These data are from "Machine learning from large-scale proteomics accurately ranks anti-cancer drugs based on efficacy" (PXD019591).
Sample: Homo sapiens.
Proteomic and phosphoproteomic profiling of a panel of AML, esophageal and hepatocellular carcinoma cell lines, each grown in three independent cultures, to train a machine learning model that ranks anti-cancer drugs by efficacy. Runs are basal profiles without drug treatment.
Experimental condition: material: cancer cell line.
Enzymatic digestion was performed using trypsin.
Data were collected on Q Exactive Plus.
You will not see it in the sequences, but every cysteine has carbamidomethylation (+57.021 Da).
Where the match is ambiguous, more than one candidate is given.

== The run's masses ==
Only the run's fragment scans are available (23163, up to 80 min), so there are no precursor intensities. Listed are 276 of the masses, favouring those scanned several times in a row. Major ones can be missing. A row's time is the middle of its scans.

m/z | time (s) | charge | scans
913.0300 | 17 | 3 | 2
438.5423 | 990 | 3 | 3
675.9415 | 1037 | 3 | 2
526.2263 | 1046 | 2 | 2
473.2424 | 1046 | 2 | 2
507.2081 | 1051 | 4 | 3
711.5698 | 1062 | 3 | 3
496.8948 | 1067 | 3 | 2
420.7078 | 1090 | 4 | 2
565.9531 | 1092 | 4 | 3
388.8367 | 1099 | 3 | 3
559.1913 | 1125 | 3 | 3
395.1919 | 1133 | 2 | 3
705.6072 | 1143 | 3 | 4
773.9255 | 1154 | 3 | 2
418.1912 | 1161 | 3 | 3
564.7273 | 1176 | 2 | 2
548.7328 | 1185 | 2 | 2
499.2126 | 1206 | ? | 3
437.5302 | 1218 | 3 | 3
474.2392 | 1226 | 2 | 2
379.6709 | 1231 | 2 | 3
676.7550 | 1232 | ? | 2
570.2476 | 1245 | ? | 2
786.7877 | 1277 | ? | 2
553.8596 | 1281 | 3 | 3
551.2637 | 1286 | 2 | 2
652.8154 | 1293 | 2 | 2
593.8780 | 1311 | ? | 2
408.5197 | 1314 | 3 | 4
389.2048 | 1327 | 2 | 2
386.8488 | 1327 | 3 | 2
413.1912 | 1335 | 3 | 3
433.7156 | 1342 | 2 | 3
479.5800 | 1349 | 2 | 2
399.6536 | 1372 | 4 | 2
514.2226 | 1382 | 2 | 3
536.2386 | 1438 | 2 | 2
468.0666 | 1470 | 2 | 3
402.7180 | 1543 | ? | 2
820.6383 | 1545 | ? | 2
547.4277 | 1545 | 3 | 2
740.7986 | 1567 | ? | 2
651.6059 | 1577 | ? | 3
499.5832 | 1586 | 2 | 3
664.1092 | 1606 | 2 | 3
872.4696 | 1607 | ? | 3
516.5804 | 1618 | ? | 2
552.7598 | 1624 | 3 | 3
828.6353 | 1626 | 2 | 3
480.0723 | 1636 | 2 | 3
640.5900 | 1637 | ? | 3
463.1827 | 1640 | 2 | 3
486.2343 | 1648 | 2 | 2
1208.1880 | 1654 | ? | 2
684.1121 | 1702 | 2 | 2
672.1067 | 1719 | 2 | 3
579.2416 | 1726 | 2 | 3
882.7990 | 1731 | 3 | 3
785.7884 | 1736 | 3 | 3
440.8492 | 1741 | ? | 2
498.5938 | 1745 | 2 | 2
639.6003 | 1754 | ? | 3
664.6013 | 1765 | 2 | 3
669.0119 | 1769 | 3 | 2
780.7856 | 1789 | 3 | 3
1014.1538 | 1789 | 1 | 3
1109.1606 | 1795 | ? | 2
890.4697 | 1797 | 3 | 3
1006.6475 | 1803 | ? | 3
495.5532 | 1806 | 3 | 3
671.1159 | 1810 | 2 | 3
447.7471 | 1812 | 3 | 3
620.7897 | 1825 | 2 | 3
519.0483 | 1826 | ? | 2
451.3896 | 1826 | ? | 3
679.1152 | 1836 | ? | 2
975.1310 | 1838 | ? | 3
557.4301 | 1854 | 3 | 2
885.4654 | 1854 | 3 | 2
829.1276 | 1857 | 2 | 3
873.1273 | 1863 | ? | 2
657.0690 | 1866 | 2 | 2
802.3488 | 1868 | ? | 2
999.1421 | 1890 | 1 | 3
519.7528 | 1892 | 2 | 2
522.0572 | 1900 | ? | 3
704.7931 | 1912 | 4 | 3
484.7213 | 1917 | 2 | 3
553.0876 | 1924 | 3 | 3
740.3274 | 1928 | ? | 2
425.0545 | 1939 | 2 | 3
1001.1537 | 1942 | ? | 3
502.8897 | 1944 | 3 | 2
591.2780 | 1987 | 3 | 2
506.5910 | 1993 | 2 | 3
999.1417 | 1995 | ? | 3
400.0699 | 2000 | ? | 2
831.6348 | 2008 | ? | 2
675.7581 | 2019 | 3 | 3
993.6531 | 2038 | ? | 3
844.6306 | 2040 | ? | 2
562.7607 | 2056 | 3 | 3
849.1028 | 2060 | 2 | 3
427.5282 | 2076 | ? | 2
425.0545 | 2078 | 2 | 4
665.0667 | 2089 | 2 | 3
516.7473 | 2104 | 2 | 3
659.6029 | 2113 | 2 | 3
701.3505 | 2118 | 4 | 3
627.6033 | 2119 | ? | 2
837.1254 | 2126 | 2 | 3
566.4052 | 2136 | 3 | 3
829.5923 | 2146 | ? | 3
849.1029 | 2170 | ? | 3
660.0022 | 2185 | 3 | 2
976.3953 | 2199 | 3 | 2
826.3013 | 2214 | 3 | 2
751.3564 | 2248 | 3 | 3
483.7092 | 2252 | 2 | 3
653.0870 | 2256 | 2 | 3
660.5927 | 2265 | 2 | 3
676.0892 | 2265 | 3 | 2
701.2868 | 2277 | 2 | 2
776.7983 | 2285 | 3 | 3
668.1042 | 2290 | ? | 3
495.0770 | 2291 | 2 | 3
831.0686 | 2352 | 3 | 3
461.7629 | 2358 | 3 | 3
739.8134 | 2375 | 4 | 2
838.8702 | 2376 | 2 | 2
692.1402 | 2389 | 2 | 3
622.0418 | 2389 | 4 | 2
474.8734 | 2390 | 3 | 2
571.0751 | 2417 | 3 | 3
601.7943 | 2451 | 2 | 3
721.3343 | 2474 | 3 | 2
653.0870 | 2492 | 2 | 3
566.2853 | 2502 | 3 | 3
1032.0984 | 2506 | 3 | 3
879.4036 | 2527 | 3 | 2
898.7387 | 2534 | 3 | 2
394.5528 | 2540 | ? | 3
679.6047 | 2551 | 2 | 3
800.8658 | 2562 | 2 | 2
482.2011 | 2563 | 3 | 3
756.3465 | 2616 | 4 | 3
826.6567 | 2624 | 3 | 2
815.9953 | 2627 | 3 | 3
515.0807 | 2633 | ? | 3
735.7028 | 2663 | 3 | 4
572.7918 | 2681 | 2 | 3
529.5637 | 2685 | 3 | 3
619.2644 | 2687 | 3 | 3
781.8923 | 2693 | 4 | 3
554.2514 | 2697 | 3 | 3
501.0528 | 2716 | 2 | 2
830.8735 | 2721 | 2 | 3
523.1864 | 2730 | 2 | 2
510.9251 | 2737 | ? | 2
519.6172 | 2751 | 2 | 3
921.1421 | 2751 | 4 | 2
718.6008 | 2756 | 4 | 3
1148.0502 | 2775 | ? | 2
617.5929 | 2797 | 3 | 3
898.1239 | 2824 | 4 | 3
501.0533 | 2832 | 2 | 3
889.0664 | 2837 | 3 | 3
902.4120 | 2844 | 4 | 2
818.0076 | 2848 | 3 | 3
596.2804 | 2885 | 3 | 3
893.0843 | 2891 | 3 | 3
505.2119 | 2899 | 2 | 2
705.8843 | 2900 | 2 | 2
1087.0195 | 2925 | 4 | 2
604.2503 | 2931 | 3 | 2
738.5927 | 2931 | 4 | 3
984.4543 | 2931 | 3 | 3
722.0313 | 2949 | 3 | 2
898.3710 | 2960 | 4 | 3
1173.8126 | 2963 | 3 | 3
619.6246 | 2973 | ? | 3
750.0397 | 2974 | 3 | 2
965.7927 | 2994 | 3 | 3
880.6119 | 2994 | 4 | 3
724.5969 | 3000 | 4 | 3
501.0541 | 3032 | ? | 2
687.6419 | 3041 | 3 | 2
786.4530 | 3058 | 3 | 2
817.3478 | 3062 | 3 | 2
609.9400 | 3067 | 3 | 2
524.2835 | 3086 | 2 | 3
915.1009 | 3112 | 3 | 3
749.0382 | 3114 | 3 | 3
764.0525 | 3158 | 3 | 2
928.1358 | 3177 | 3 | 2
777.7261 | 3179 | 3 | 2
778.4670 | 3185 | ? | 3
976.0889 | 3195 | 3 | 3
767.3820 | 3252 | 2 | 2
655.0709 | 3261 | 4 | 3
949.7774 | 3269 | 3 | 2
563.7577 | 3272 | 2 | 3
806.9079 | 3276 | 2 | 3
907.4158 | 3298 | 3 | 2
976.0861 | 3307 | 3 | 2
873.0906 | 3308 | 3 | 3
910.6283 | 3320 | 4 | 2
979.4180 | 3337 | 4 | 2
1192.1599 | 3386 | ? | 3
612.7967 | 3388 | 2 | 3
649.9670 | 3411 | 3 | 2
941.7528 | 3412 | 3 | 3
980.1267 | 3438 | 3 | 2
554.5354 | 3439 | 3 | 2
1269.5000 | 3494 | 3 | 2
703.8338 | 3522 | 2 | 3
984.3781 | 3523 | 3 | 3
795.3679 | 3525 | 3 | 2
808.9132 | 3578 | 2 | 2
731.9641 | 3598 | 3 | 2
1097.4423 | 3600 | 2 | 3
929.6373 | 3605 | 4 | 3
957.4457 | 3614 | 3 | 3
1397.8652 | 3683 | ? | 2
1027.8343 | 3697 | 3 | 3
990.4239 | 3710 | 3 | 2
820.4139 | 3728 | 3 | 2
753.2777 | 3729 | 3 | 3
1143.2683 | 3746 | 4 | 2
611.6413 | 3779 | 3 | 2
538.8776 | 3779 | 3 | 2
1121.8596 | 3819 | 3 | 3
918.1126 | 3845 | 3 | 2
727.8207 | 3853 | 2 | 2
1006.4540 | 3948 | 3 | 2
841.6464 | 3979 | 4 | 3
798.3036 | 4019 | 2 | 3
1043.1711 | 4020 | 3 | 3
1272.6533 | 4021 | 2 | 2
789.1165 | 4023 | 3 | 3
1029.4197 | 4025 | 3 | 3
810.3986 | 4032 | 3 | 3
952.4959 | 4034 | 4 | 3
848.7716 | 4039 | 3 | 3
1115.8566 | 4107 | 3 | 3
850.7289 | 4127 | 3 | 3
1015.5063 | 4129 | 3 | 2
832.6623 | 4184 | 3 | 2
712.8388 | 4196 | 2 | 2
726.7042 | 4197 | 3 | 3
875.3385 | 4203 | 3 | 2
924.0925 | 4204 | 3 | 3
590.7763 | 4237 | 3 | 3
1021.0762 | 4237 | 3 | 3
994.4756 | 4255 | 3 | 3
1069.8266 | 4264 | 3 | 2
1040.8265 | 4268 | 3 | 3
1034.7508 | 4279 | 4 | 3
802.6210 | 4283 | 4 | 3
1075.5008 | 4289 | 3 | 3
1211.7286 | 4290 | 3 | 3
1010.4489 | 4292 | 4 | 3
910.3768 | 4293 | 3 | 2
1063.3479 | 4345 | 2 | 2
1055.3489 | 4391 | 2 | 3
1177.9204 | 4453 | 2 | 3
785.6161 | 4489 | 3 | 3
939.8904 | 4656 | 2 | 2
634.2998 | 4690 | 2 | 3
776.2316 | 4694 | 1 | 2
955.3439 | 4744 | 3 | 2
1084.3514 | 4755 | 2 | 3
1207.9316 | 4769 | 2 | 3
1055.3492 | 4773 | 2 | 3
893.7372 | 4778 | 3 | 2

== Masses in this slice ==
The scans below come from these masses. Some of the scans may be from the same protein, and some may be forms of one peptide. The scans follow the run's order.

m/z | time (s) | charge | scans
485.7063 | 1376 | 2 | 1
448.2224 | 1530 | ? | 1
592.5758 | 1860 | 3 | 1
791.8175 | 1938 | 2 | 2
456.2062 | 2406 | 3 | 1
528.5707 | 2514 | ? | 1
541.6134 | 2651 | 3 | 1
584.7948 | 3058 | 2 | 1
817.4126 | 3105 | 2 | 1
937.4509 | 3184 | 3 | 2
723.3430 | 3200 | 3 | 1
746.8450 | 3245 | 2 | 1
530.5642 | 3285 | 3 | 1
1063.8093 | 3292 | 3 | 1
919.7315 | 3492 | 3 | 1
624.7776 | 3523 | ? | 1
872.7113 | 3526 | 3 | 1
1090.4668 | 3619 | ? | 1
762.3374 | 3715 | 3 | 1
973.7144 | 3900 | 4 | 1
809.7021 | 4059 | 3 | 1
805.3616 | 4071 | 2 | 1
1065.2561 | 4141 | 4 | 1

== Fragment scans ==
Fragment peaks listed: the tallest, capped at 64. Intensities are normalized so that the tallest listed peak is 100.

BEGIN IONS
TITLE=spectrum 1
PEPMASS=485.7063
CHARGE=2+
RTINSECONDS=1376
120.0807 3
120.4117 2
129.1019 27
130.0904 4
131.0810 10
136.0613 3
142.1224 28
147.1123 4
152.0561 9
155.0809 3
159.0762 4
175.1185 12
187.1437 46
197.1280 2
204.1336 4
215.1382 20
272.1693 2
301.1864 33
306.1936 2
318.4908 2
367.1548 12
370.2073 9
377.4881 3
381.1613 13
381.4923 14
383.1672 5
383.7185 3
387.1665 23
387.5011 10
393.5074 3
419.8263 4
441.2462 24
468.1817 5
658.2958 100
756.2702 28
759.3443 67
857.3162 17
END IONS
Peak labels: y1 (147.1123) | y2 (204.1336) | y3 (301.1864) | y4 (468.1817) | y7 (756.2702) | y8 (857.3162) | b2 (215.1382) | y1-H2O (129.1019) | y4-H3PO4 (370.2073) | y5-H3PO4 (441.2462) | y7-H3PO4 (658.2958) | y8-H3PO4 (759.3443) | b2-H2O (197.1280) | a2 (187.1437) | TG-CO internal (131.0810) | PG internal (155.0809) | TG internal (159.0762)
Proposed peptides: {"ITGCAS[Phospho]PGK": "99%"}
Protein: T-complex protein 1 subunit delta (CCT4, P50991)

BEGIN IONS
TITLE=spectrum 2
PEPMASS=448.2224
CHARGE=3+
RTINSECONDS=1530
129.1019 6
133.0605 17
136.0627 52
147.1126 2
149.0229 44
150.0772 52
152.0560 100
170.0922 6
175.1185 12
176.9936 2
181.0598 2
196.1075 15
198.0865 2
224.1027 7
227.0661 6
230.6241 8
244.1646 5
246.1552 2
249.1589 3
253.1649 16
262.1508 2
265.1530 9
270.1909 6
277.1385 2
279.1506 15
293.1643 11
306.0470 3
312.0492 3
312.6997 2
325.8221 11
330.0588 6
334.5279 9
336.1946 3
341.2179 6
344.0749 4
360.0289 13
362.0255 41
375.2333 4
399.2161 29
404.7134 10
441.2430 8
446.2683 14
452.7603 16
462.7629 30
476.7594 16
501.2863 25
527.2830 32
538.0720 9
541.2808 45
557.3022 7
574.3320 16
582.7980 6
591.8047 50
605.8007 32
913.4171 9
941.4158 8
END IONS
Peak labels: y1 (133.0605) | b2 (270.1909) | b5++ (312.6997) | b7++ (441.2430) | b8++ (476.7594) | b9++ (541.2808) | b10++ (605.8007) | b2-NH3 (253.1649) | b3-H2O++ (175.1185)
Proposed peptides: {"LRPTRPCAEEN": "99%"}
Protein: Leucine zipper protein 1 (LUZP1, Q86V48)

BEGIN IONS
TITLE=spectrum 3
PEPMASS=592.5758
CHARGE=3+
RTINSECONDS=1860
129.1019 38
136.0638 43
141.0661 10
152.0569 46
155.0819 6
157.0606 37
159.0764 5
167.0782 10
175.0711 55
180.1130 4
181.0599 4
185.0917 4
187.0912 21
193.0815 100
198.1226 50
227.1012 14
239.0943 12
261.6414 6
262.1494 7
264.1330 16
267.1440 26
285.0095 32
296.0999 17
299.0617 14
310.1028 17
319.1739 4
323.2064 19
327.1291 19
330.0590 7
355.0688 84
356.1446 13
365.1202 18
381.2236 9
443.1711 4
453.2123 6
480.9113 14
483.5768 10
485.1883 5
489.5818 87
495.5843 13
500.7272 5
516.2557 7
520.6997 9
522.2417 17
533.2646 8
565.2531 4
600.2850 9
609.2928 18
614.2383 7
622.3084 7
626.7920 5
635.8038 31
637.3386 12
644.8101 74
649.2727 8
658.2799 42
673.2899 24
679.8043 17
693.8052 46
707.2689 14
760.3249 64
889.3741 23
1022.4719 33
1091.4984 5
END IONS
Peak labels: y2 (193.0815) | b2 (296.0999) | b10++ (614.2383) | b12++ (707.2689) | y2-H2O (175.0711) | b2-H3PO4 (198.1226) | b3-H3PO4 (365.1202) | b9-H3PO4++ (500.7272) | b10-H3PO4++ (565.2531) | b12-H3PO4++ (658.2799) | b13-H3PO4++ (693.8052) | PPK internal (323.2064) | PEE internal (356.1446) | PEEE internal (485.1883)
Proposed peptides: {"S[Phospho]KS[Phospho]PPKSPEEEGAVSS": "90%", "S[Phospho]KSPPKS[Phospho]PEEEGAVSS": "5%"}
Same sequence; the site is what is uncertain.
Protein: Serine/arginine-rich splicing factor 2 (SRSF2, Q01130)

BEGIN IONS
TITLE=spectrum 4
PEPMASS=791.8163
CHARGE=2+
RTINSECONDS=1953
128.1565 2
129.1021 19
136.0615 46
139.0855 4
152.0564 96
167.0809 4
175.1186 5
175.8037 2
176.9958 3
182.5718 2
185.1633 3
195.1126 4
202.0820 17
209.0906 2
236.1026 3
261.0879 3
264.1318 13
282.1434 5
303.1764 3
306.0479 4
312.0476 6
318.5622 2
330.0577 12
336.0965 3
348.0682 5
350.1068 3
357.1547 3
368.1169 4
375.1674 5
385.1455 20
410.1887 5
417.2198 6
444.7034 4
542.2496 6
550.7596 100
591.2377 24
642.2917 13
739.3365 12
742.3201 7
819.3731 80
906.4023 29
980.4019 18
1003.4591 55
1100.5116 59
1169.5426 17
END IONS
Peak labels: y1 (175.1186) | y2 (303.1764) | y3 (417.2198) | y7 (819.3731) | y7++ (410.1887) | y8 (906.4023) | y9 (1003.4591) | y10 (1100.5116) | y10++ (550.7596) | b2 (202.0820) | y8-H2O++ (444.7034) | y10-NH3++ (542.2496) | y11-H3PO4 (1169.5426) | y12-H3PO4++ (642.2917) | b4-H3PO4 (385.1455) | PP internal (195.1126) | PPS-H2O internal (264.1318) | PPS internal (282.1434)
Proposed peptides: {"NSNS[Phospho]PPSPSSMNQR": "99%"}
Protein: Interferon regulatory factor 2-binding protein 2 (IRF2BP2, Q7Z5L9)

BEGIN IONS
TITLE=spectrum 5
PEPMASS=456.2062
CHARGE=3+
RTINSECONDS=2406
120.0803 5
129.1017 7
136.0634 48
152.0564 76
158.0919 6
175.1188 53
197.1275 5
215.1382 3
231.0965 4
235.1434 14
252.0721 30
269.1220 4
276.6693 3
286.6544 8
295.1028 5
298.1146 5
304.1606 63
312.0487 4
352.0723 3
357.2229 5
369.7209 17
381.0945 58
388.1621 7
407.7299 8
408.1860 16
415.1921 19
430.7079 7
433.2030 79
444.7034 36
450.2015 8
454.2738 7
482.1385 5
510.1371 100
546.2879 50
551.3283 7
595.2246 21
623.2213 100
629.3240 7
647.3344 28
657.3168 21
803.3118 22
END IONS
Peak labels: y1 (175.1188) | y2 (304.1606) | y3 (433.2030) | y4 (546.2879) | y5 (647.3344) | b2 (381.0945) | b3 (510.1371) | b4 (623.2213) | y1-NH3 (158.0919) | y3-H2O (415.1921) | y5-H2O (629.3240) | b6-H2O (803.3118) | a3 (482.1385) | a4 (595.2246) | prec-H2O+++ (450.2015) | TL-H2O internal (197.1275) | TL internal (215.1382)
Proposed peptides: {"Y[Phospho]HELPTLEER": "99%"}
Protein: Nectin-2 (NECTIN2, Q92692)

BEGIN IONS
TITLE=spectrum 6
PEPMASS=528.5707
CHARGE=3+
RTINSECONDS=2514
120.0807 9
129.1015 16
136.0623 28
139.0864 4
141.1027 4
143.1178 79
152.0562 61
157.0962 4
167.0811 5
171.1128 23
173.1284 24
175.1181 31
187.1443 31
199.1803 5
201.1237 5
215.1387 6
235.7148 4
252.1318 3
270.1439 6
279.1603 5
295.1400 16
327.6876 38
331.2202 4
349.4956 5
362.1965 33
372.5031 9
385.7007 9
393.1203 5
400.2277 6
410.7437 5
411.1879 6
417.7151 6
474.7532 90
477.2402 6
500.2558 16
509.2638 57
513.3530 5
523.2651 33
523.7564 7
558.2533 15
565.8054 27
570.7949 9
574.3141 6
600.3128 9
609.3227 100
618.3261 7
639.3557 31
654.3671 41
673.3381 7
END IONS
Peak labels: y1 (175.1181) | y2 (331.2202) | y4++ (279.1603) | y5 (654.3671) | y5++ (327.6876) | y6++ (411.1879) | b2 (171.1128) | y6-H3PO4++ (362.1965) | y8-H3PO4++ (474.7532) | y9-H3PO4++ (558.2533) | a2 (143.1178)
Proposed peptides: {"GLSLS[Phospho]PQS[Phospho]PPERR": "98%"}
Protein: Treslin (TICRR, Q7Z2Z1)

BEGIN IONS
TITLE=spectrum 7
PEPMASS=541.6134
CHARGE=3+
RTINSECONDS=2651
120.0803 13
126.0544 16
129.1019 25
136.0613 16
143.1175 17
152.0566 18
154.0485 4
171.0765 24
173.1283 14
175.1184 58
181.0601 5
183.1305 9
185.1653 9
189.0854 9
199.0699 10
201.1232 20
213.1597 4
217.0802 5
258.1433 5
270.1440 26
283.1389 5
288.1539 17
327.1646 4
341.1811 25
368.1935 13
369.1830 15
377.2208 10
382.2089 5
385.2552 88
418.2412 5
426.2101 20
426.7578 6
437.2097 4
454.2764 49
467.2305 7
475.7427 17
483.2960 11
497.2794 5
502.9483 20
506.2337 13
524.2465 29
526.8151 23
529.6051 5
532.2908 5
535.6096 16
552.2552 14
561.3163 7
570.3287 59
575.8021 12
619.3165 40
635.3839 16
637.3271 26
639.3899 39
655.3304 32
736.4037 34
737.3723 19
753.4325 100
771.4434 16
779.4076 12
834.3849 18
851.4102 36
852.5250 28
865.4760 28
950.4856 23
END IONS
Peak labels: y1 (175.1184) | y3 (385.2552) | y4 (552.2552) | y6 (737.3723) | y6++ (369.1830) | y7 (851.4102) | y7++ (426.2101) | y8 (950.4856) | y8++ (475.7427) | y9++ (532.2908) | y10++ (575.8021) | y11++ (619.3165) | y4-H3PO4 (454.2764) | y6-H3PO4 (639.3899) | y7-H3PO4 (753.4325) | y7-NH3 (834.3849) | y7-H3PO4++ (377.2208) | y8-H3PO4++ (426.7578) | y8-NH3++ (467.2305) | y9-H3PO4++ (483.2960) | y10-H3PO4++ (526.8151) | y11-H3PO4++ (570.3287) | b2-NH3 (199.0699) | b4-H2O (368.1935) | b7-H2O (655.3304) | prec-H2O+++ (535.6096) | LS-CO internal (173.1283) | LV-CO internal (185.1653) | LS internal (201.1232) | LV internal (213.1597) | SGL internal (258.1433) | LSS-H2O internal (270.1440) | LSS internal (288.1539) | KS[Phospho]PI internal (506.2337)
Proposed peptides: {"QSGLSSLVNGKS[Phospho]PIR": "99%"}
Protein: E3 ubiquitin-protein ligase TRIM33 (TRIM33, Q9UPN9)

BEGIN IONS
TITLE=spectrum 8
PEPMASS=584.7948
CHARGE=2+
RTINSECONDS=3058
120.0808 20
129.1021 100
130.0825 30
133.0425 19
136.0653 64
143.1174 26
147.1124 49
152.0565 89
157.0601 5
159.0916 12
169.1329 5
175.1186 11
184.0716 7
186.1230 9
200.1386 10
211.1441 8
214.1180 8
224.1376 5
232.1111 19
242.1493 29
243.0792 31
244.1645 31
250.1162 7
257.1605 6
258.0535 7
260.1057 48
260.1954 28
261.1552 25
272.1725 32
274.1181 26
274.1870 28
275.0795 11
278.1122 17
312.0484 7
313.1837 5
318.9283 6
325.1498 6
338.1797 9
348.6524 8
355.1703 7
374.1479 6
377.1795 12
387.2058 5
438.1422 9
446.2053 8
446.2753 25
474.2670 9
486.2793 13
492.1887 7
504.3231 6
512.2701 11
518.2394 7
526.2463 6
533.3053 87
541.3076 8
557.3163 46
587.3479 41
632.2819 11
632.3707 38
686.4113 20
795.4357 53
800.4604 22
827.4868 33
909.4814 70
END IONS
Peak labels: y1 (147.1124) | y2 (260.1954) | y3 (446.2753) | y4 (533.3053) | y5 (632.3707) | y6 (795.4357) | y7 (909.4814) | b2 (260.1057) | b3 (374.1479) | y1-H2O (129.1021) | y8-H2O++ (526.2463) | a2 (232.1111) | NYV internal (377.1795) | CNY internal (438.1422) | immonium C(cam) (133.0425) | immonium W (159.0916)
Proposed peptides: {"VCNYVSWIK": "99%"}
Protein: Serine protease 1 (PRSS1, P00760, Bos taurus), a common contaminant

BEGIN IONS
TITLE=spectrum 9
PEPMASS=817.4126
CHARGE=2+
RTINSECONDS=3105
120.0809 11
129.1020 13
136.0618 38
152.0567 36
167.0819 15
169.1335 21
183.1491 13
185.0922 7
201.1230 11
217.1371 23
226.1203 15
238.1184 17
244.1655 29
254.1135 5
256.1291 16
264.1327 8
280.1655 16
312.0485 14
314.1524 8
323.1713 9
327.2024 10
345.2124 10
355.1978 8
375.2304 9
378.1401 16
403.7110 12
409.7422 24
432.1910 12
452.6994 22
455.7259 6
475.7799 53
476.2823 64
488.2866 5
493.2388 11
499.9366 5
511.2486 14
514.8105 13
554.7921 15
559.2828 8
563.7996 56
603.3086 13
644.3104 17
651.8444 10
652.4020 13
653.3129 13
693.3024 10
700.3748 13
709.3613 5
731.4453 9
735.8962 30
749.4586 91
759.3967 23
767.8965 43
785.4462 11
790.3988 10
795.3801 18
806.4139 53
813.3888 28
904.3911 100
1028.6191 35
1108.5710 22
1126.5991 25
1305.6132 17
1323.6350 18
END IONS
Peak labels: no assignments
Proposed peptides: none found

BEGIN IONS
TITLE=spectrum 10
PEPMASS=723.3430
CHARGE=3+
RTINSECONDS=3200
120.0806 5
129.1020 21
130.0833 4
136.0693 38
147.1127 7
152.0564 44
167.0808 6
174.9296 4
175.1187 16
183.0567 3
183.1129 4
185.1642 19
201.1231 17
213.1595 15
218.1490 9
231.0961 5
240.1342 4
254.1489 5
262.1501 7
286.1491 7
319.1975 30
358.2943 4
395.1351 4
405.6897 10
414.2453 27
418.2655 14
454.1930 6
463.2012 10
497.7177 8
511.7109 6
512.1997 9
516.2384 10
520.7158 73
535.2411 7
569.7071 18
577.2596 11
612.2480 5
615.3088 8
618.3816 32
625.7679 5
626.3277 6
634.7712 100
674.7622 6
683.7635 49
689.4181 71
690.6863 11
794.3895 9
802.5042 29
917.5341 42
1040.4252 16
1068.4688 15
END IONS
Peak labels: y1 (147.1127) | y2 (218.1490) | y3 (319.1975) | y4 (418.2655) | y6 (618.3816) | y7 (689.4181) | y8 (802.5042) | y9 (917.5341) | b2 (286.1491) | b3 (414.2453) | b5 (626.3277) | b8++ (512.1997) | b9++ (569.7071) | b11++ (683.7635) | y1-H2O (129.1020) | y2-NH3 (201.1231) | b7-H3PO4++ (405.6897) | b8-H3PO4++ (463.2012) | b9-H3PO4 (1040.4252) | b9-H3PO4++ (520.7158) | b10-H3PO4++ (577.2596) | b11-H3PO4++ (634.7712) | b11-H2O++ (674.7622) | prec-H3PO4+++ (690.6863) | LV-CO internal (185.1642) | LV internal (213.1595)
Proposed peptides: {"REKPDS[Phospho]DDDLDIASLVTAK": "99%"}
Protein: Leucine zipper protein 1 (LUZP1, Q86V48)

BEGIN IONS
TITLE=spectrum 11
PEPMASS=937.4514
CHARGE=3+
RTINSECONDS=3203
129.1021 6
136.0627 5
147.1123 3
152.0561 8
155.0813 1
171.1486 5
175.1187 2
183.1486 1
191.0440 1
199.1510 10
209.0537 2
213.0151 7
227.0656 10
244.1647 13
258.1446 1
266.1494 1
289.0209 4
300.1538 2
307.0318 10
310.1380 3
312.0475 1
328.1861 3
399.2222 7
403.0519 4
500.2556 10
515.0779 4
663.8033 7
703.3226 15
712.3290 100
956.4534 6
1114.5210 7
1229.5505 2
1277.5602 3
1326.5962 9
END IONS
Peak labels: y1 (175.1187) | y4 (500.2556) | y9 (956.4534) | y11 (1114.5210) | y12 (1229.5505) | y13 (1326.5962) | y13++ (663.8033) | y14++ (712.3290) | y14-H2O++ (703.3226) | GP internal (155.0813) | PPD internal (310.1380) | STPL internal (399.2222)
Proposed peptides: {"LIPSVGS[Phospho]PASSTPLPPDGTGPNSTPNNR": "40%", "LIPSVGSPASST[Phospho]PLPPDGTGPNSTPNNR": "25%", "LIPSVGSPASS[Phospho]TPLPPDGTGPNSTPNNR": "10%", "LIPS[Phospho]VGSPASSTPLPPDGTGPNSTPNNR": "10%"}
Same sequence; the site is what is uncertain.
Protein: B-cell CLL/lymphoma 9 protein (BCL9, O00512), if the peptide is right

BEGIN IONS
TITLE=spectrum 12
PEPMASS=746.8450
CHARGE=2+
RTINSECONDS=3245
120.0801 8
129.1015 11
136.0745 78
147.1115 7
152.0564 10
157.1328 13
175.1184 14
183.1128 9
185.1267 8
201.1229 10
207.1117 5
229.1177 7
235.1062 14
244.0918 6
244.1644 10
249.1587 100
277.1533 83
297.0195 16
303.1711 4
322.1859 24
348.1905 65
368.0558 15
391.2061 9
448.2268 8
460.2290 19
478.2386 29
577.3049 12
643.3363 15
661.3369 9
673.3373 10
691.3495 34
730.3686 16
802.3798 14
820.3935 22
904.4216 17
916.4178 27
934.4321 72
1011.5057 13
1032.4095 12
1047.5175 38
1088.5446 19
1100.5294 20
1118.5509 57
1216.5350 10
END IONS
Peak labels: y1 (175.1184) | y2 (322.1859) | y8 (1032.4095) | y10 (1216.5350) | b2 (277.1533) | b3 (348.1905) | y3-H3PO4 (391.2061) | y4-H3PO4 (478.2386) | y5-H3PO4 (577.3049) | y6-H3PO4 (691.3495) | y7-H3PO4 (820.3935) | y8-H3PO4 (934.4321) | y9-H3PO4 (1047.5175) | y10-H3PO4 (1118.5509) | a2 (249.1587) | AL-CO internal (157.1328) | AL internal (185.1267) | YA-CO internal (207.1117) | YA internal (235.1062) | NE internal (244.0918) | immonium F (120.0801) | immonium Y (136.0745)
Proposed peptides: {"IYALNENVSS[Phospho]FR": "90%", "IYALNENVS[Phospho]SFR": "5%"}
Same sequence; the site is what is uncertain.
Protein: UV radiation resistance-associated gene protein (UVRAG, Q9P2Y5)

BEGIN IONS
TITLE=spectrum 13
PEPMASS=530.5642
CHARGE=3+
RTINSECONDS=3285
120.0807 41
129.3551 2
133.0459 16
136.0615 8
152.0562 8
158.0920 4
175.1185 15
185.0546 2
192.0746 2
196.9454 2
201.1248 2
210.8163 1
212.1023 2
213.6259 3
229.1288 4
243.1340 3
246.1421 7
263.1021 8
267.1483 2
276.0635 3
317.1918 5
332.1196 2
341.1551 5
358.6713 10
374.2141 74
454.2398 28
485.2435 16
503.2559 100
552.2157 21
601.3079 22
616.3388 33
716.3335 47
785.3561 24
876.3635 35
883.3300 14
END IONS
Peak labels: y1 (175.1185) | y3 (317.1918) | y4 (374.2141) | y5 (503.2559) | y6 (616.3388) | b4 (552.2157) | y1-NH3 (158.0920) | y2-NH3 (229.1288) | y5-H2O (485.2435) | b3-H3PO4 (341.1551) | b4-H3PO4 (454.2398) | b5-H3PO4 (601.3079) | b6-H3PO4 (716.3335) | b6-H3PO4++ (358.6713) | b7-H3PO4 (876.3635) | LE internal (243.1340) | FD internal (263.1021) | DC internal (276.0635) | immonium F (120.0807)
Proposed peptides: {"S[Phospho]RDIFDCLEGAAR": "99%"}
Protein: U5 small nuclear ribonucleoprotein TSSC4 (TSSC4, Q9Y5U2)

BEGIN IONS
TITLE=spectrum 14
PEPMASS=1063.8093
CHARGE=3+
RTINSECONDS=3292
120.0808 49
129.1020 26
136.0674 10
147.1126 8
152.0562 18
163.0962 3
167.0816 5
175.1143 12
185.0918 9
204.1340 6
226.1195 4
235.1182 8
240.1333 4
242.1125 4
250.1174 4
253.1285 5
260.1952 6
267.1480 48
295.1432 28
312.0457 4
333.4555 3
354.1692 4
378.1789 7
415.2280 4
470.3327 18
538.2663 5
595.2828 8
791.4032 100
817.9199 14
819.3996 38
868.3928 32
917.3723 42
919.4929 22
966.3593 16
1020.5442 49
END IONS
Peak labels: y1 (147.1126) | y2 (204.1340) | y5 (538.2663) | y6 (595.2828) | y8 (791.4032) | y9 (919.4929) | y10 (1020.5442) | y16++ (817.9199) | b2 (295.1432) | y1-H2O (129.1020) | b3-H2O (378.1789) | a2 (267.1480) | immonium F (120.0808)
Proposed peptides: {"FFTTGSDS[Phospho]ESESSLSGEELVTKPVGGNYGK": "15%", "FFTTGSDSESES[Phospho]SLSGEELVTKPVGGNYGK": "15%", "FFTTGSDSES[Phospho]ESSLSGEELVTKPVGGNYGK": "15%", "FFTTGS[Phospho]DSESESSLSGEELVTKPVGGNYGK": "15%"}
Same sequence; the site is what is uncertain.
Protein: Eukaryotic translation initiation factor 3 subunit C-like protein (EIF3CL, B5ME19) (or a close relative), if the peptide is right

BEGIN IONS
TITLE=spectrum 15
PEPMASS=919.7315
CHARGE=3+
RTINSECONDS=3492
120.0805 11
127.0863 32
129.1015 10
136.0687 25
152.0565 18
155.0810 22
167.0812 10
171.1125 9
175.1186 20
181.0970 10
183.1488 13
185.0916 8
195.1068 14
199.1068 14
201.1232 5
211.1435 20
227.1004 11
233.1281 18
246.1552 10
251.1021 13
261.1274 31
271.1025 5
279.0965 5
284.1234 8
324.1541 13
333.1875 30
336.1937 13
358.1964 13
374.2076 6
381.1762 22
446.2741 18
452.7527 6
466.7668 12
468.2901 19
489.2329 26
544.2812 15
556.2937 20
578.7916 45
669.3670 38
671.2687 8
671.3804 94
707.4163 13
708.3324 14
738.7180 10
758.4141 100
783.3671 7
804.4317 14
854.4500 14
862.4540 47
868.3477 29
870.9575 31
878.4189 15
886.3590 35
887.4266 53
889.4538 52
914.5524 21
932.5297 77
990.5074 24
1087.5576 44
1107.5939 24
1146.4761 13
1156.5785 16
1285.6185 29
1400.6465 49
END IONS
Peak labels: y1 (175.1186) | y2 (246.1552) | y3 (333.1875) | y4 (446.2741) | y6 (671.3804) | y6++ (336.1937) | y7 (758.4141) | y8 (889.4538) | y9 (990.5074) | y10 (1087.5576) | y10++ (544.2812) | b2 (155.0810) | b4 (381.1762) | b9 (886.3590) | b11 (1146.4761) | y11-H3PO4 (1156.5785) | y11-H3PO4++ (578.7916) | y12-H3PO4 (1285.6185) | y13-H3PO4 (1400.6465) | y16-H3PO4++ (887.4266) | b9-H2O (868.3477) | a2 (127.0863) | SP-H2O internal (167.0812) | PT-CO internal (171.1125) | PT-H2O internal (181.0970) | SP internal (185.0916) | PT internal (199.1068) | LS internal (201.1232) | PE internal (227.1004) | PEG internal (284.1234) | PPE internal (324.1541) | PYI internal (374.2076) | PYID internal (489.2329)
Proposed peptides: {"GPPEGSETMPYIDES[Phospho]PTMSPQLSAR": "99%"}
Protein: Active breakpoint cluster region-related protein (ABR, Q12979)

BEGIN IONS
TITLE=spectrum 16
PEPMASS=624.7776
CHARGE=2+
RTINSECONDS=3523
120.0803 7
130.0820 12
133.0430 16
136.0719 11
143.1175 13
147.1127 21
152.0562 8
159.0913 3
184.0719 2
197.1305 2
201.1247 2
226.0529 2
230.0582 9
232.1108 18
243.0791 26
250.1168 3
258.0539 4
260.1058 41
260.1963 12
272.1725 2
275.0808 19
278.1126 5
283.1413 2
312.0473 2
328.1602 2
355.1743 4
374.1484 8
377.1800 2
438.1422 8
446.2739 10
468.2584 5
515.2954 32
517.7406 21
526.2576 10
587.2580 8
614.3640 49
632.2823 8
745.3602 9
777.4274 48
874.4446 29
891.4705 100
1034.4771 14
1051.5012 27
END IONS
Compared with scan 8, the neutral mass is about 79.97 Da heavier. The peaks in common include that scan's b2, b3, y1, y2 and y3.
Peak labels: y1 (147.1127) | y2 (260.1963) | y3 (446.2739) | b2 (260.1058) | b3 (374.1484) | y4-H3PO4 (515.2954) | y5-H3PO4 (614.3640) | y6-H3PO4 (777.4274) | y7-H3PO4 (891.4705) | y8-H3PO4 (1051.5012) | y8-H3PO4++ (526.2576) | a2 (232.1108) | NY-CO internal (250.1168) | CN internal (275.0808) | NY internal (278.1126) | NYV internal (377.1800) | CNY internal (438.1422) | immonium C(cam) (133.0430) | immonium W (159.0913)
Proposed peptides: {"VCNYVS[Phospho]WIK": "99%"}
Protein: Serine protease 1 (PRSS1, P00760, Bos taurus), a common contaminant

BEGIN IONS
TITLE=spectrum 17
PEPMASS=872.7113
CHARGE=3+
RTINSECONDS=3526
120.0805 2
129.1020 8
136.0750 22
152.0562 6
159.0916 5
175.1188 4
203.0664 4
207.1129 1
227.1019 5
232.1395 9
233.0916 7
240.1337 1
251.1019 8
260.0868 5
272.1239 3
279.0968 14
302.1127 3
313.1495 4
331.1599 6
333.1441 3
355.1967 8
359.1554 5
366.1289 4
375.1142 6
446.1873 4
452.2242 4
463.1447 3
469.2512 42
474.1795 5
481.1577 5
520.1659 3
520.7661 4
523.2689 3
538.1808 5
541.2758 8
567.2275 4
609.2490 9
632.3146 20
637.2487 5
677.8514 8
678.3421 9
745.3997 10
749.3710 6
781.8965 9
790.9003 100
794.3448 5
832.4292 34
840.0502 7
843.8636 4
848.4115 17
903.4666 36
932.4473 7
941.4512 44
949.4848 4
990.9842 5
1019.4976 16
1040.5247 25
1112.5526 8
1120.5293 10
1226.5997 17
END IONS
Peak labels: y1 (175.1188) | y2 (232.1395) | y5 (567.2275) | b2 (279.0968) | b3 (366.1289) | b4 (481.1577) | b5 (538.1808) | b6 (637.2487) | b14++ (843.8636) | y5-H3PO4 (469.2512) | y6-H3PO4 (632.3146) | y7-H3PO4 (745.3997) | y8-H3PO4 (832.4292) | y9-H3PO4 (903.4666) | y10-H3PO4 (1040.5247) | y10-H3PO4++ (520.7661) | y11-H3PO4 (1226.5997) | y12-H3PO4++ (677.8514) | y14-H3PO4++ (790.9003) | y15-H3PO4++ (848.4115) | y16-H3PO4++ (941.4512) | y17-H3PO4++ (990.9842) | y18-H3PO4++ (1019.4976) | y20-H3PO4++ (1120.5293) | b4-H2O (463.1447) | b5-H2O (520.1659) | a2 (251.1019) | a6 (609.2490) | prec-H3PO4+++ (840.0502) | DS internal (203.0664) | PE internal (227.1019) | SDG internal (260.0868) | DGV internal (272.1239) | WD internal (302.1127) | PEK internal (355.1967) | SDGV internal (359.1554) | DSDG internal (375.1142) | PEKW internal (541.2758) | PEKWHA internal (749.3710) | immonium Y (136.0750) | immonium W (159.0916)
Proposed peptides: {"YDSDGVWDPEKWHASLYPAS[Phospho]GR": "99%"}
Protein: Eukaryotic translation initiation factor 4E transporter (EIF4ENIF1, Q9NRA8)

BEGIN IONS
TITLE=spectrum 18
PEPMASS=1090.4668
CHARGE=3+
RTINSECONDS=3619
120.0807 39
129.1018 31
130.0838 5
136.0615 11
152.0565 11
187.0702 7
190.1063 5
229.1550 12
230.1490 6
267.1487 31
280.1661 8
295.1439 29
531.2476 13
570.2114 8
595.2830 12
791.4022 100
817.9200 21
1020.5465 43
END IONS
Peak labels: no assignments
Proposed peptides: none found

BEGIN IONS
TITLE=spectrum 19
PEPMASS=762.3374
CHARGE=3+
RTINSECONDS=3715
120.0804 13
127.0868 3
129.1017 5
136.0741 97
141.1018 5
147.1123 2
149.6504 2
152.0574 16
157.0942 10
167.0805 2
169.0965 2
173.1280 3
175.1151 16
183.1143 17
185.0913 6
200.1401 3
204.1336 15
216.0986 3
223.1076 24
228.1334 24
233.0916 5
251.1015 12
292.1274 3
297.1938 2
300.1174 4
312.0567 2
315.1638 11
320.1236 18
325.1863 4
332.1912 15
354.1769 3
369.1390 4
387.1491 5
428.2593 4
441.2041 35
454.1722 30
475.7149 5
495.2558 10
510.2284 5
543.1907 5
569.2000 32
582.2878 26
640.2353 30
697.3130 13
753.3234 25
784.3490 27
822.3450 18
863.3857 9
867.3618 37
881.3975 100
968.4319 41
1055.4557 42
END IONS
Peak labels: y1 (147.1123) | y2 (204.1336) | y3 (332.1912) | y4 (495.2558) | y5 (582.2878) | y6 (697.3130) | y7 (784.3490) | y8 (881.3975) | y8++ (441.2041) | y9 (968.4319) | y10 (1055.4557) | b2 (228.1334) | b3 (325.1863) | b7 (867.3618) | y1-H2O (129.1017) | y3-NH3 (315.1638) | y8-H2O (863.3857) | y9-H2O++ (475.7149) | a2 (200.1401) | a3 (297.1938) | SP-H2O internal (167.0805) | SP internal (185.0913) | SY-CO internal (223.1076) | SY-H2O internal (233.0916) | SY internal (251.1015) | YQ internal (292.1274) | PSD internal (300.1174) | SPSD internal (387.1491) | PIY[Phospho] internal (454.1722) | PIY[Phospho]D internal (569.2000) | PIY[Phospho]DA internal (640.2353) | PIY[Phospho]DAL internal (753.3234) | immonium Y (136.0741)
Proposed peptides: {"INPIY[Phospho]DALSYSSPSDSYQGK": "80%", "INPIYDALS[Phospho]YSSPSDSYQGK": "15%"}
Same sequence; the site is what is uncertain.
Protein: Nectin-2 (NECTIN2, Q92692)

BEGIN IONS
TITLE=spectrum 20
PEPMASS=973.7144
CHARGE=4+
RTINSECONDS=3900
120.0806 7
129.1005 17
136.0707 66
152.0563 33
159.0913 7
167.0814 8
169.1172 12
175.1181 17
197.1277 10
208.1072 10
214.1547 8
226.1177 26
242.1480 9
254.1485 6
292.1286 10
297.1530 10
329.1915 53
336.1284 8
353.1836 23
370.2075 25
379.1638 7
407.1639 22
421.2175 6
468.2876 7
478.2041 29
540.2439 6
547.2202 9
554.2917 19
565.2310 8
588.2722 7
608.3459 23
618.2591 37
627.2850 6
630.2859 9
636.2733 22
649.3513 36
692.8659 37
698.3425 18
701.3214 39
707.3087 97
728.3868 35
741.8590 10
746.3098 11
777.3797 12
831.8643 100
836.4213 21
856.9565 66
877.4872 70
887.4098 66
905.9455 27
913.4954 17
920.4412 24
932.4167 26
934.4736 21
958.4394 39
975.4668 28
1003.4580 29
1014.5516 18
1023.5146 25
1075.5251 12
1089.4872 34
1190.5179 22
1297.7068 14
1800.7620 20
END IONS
Peak labels: y1 (175.1181) | y3 (329.1915) | y9 (975.4668) | y13++ (698.3425) | y14++ (741.8590) | y15++ (777.3797) | y18++ (905.9455) | b2 (242.1480) | b3 (370.2075) | b5 (554.2917) | b8 (934.4736) | y6-H3PO4 (608.3459) | y9-H3PO4 (877.4872) | y9-NH3 (958.4394) | y10-H3PO4 (1014.5516) | y13-H3PO4 (1297.7068) | y13-H3PO4++ (649.3513) | y14-H3PO4++ (692.8659) | y15-H3PO4++ (728.3868) | y18-H3PO4++ (856.9565) | y19-H3PO4++ (913.4954) | b3-NH3 (353.1836) | a2 (214.1547) | QP internal (226.1177) | YQ internal (292.1286) | PSVH internal (421.2175) | PPWSYD internal (746.3098) | immonium W (159.0913)
Proposed peptides: {"QIQPSPPWSYDQSYQYLGSIASPSVHPATPIS[Phospho]PGR": "80%", "QIQPSPPWSYDQSYQYLGSIASPSVHPAT[Phospho]PISPGR": "10%"}
Same sequence; the site is what is uncertain.
Protein: Runt-related transcription factor 1 (RUNX1, Q01196)

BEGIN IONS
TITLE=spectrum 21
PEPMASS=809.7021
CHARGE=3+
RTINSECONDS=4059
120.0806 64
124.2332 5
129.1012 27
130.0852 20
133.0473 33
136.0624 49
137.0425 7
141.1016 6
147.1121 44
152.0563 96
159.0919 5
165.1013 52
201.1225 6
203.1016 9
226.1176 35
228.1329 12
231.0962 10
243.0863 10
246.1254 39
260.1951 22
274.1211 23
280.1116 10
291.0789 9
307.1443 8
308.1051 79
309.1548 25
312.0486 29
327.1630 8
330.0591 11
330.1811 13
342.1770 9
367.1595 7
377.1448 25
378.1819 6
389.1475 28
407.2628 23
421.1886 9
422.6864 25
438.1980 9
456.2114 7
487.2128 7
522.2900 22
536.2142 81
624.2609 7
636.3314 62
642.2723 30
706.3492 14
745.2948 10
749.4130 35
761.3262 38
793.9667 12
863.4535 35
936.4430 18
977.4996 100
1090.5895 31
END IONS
Peak labels: y1 (147.1121) | y2 (260.1951) | y3 (407.2628) | y4 (522.2900) | y5 (636.3314) | y6 (749.4130) | y7 (863.4535) | y8 (977.4996) | y9 (1090.5895) | b2 (308.1051) | b3 (421.1886) | b4 (536.2142) | b6 (761.3262) | y1-H2O (129.1012) | y1-NH3 (130.0852) | a2 (280.1116) | TE-CO internal (203.1016) | PQ internal (226.1176) | IN internal (228.1329) | TE internal (231.0962) | CL-CO internal (246.1254) | CL internal (274.1211) | PQT-H2O internal (309.1548) | PQT internal (327.1630) | INN internal (342.1770) | NDF internal (377.1448) | CLD internal (389.1475) | PQTEAD internal (642.2723) | immonium F (120.0806)
Proposed peptides: {"FCLDPQTEADCINNINDFLK": "99%"}
Protein: Rho guanine nucleotide exchange factor 6 (ARHGEF6, Q15052)

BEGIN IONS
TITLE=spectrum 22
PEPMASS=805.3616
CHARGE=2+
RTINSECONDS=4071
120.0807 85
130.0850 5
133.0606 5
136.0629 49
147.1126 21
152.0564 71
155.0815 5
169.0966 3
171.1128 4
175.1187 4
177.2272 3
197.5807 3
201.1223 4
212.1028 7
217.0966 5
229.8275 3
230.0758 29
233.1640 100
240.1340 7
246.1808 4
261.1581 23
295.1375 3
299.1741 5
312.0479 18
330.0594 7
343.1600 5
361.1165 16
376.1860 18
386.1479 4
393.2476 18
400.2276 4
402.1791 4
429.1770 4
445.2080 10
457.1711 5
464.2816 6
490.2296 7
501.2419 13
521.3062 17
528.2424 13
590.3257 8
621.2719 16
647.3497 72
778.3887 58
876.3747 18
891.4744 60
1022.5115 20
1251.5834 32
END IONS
Peak labels: y1 (147.1126) | y2 (246.1808) | y3 (393.2476) | y4 (464.2816) | y5 (521.3062) | y8 (876.3747) | b2 (261.1581) | b3 (376.1860) | b4 (490.2296) | b5 (621.2719) | y1-NH3 (130.0850) | y6-H3PO4 (590.3257) | y7-H3PO4 (647.3497) | y8-H3PO4 (778.3887) | y9-H3PO4 (891.4744) | y10-H3PO4 (1022.5115) | y12-H3PO4 (1251.5834) | a2 (233.1640) | DN internal (230.0758) | IDN internal (343.1600) | DNM internal (361.1165) | immonium F (120.0807)
Proposed peptides: {"FIDNMLMGS[Phospho]GAFVK": "99%"}
Protein: Endoribonuclease Dicer (DICER1, Q9UPY3)

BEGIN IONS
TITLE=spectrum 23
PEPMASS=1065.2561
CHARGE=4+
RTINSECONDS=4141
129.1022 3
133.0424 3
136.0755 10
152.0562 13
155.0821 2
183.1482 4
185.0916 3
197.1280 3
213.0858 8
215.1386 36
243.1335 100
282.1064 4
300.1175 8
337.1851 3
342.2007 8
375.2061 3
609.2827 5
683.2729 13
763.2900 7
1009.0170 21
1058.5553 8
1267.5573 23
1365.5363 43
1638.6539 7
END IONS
Peak labels: y3 (375.2061) | y11 (1365.5363) | y11++ (683.2729) | y12++ (763.2900) | y13 (1638.6539) | b2 (243.1335) | b3 (342.2007) | b20++ (1058.5553) | y1-H2O (129.1022) | y11-H3PO4 (1267.5573) | a2 (215.1386) | GP internal (155.0821) | PD-CO internal (185.0916) | VP internal (197.1280) | PD internal (213.0858) | PDS-H2O internal (282.1064) | PDS internal (300.1175) | immonium C(cam) (133.0424) | immonium Y (136.0755)
Proposed peptides: {"LEVPDSIESLQIHLASTQGPIEVYLCPEETETHS[Phospho]PMK": "45%", "LEVPDSIESLQIHLASTQGPIEVYLCPEETET[Phospho]HSPMK": "5%", "LEVPDSIESLQIHLASTQGPIEVYLCPEET[Phospho]ETHSPMK": "5%"}
Same sequence; the site is what is uncertain.
Protein: Transcription factor E2F3 (E2F3, O00716), if the peptide is right

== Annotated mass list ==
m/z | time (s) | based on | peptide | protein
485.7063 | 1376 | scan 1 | ITGCAS[Phospho]PGK | CCT4
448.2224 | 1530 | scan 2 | LRPTRPCAEEN | LUZP1
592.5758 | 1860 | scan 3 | S[Phospho]KS[Phospho]PPKSPEEEGAVSS (site uncertain) | SRSF2
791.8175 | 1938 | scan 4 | NSNS[Phospho]PPSPSSMNQR | IRF2BP2
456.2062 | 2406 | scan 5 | Y[Phospho]HELPTLEER | NECTIN2
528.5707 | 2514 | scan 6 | GLSLS[Phospho]PQS[Phospho]PPERR | TICRR
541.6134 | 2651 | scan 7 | QSGLSSLVNGKS[Phospho]PIR | TRIM33
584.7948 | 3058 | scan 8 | VCNYVSWIK | PRSS1 of Bos taurus, a contaminant
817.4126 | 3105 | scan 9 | unassigned | -
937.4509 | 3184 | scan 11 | LIPSVGS[Phospho]PASSTPLPPDGTGPNSTPNNR (only a guess) | BCL9, if the peptide is right
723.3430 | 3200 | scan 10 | REKPDS[Phospho]DDDLDIASLVTAK | LUZP1
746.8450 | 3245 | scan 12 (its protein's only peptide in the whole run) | IYALNENVSS[Phospho]FR (site uncertain) | UVRAG (rests on one peptide)
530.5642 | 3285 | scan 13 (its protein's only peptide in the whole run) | S[Phospho]RDIFDCLEGAAR | TSSC4 (rests on one peptide)
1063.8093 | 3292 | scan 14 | FFTTGSDS[Phospho]ESESSLSGEELVTKPVGGNYGK (only a guess) | EIF3CL (or a close relative), if the peptide is right
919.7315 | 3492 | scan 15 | GPPEGSETMPYIDES[Phospho]PTMSPQLSAR | ABR
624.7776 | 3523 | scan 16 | VCNYVS[Phospho]WIK | PRSS1 of Bos taurus, a contaminant
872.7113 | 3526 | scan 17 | YDSDGVWDPEKWHASLYPAS[Phospho]GR | EIF4ENIF1
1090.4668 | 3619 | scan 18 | unassigned | -
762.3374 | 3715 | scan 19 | INPIY[Phospho]DALSYSSPSDSYQGK (site uncertain) | NECTIN2
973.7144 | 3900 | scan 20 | QIQPSPPWSYDQSYQYLGSIASPSVHPATPIS[Phospho]PGR (site uncertain) | RUNX1
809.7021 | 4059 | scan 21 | FCLDPQTEADCINNINDFLK | ARHGEF6
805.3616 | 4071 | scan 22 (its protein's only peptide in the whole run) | FIDNMLMGS[Phospho]GAFVK | DICER1 (rests on one peptide)
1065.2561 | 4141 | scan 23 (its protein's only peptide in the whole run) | LEVPDSIESLQIHLASTQGPIEVYLCPEETETHS[Phospho]PMK (only a guess) | E2F3, if the peptide is right (rests on one peptide)

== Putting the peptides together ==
- Scans 2 and 10: 2 peptides of Leucine zipper protein 1 (LUZP1, Q86V48). These scans cover residues 654-672 and 1066-1076 of its 1076 residues.
- Scans 5 and 19: 2 peptides of Nectin-2 (NECTIN2, Q92692). These scans cover residues 454-463 and 509-528 of its 538 residues.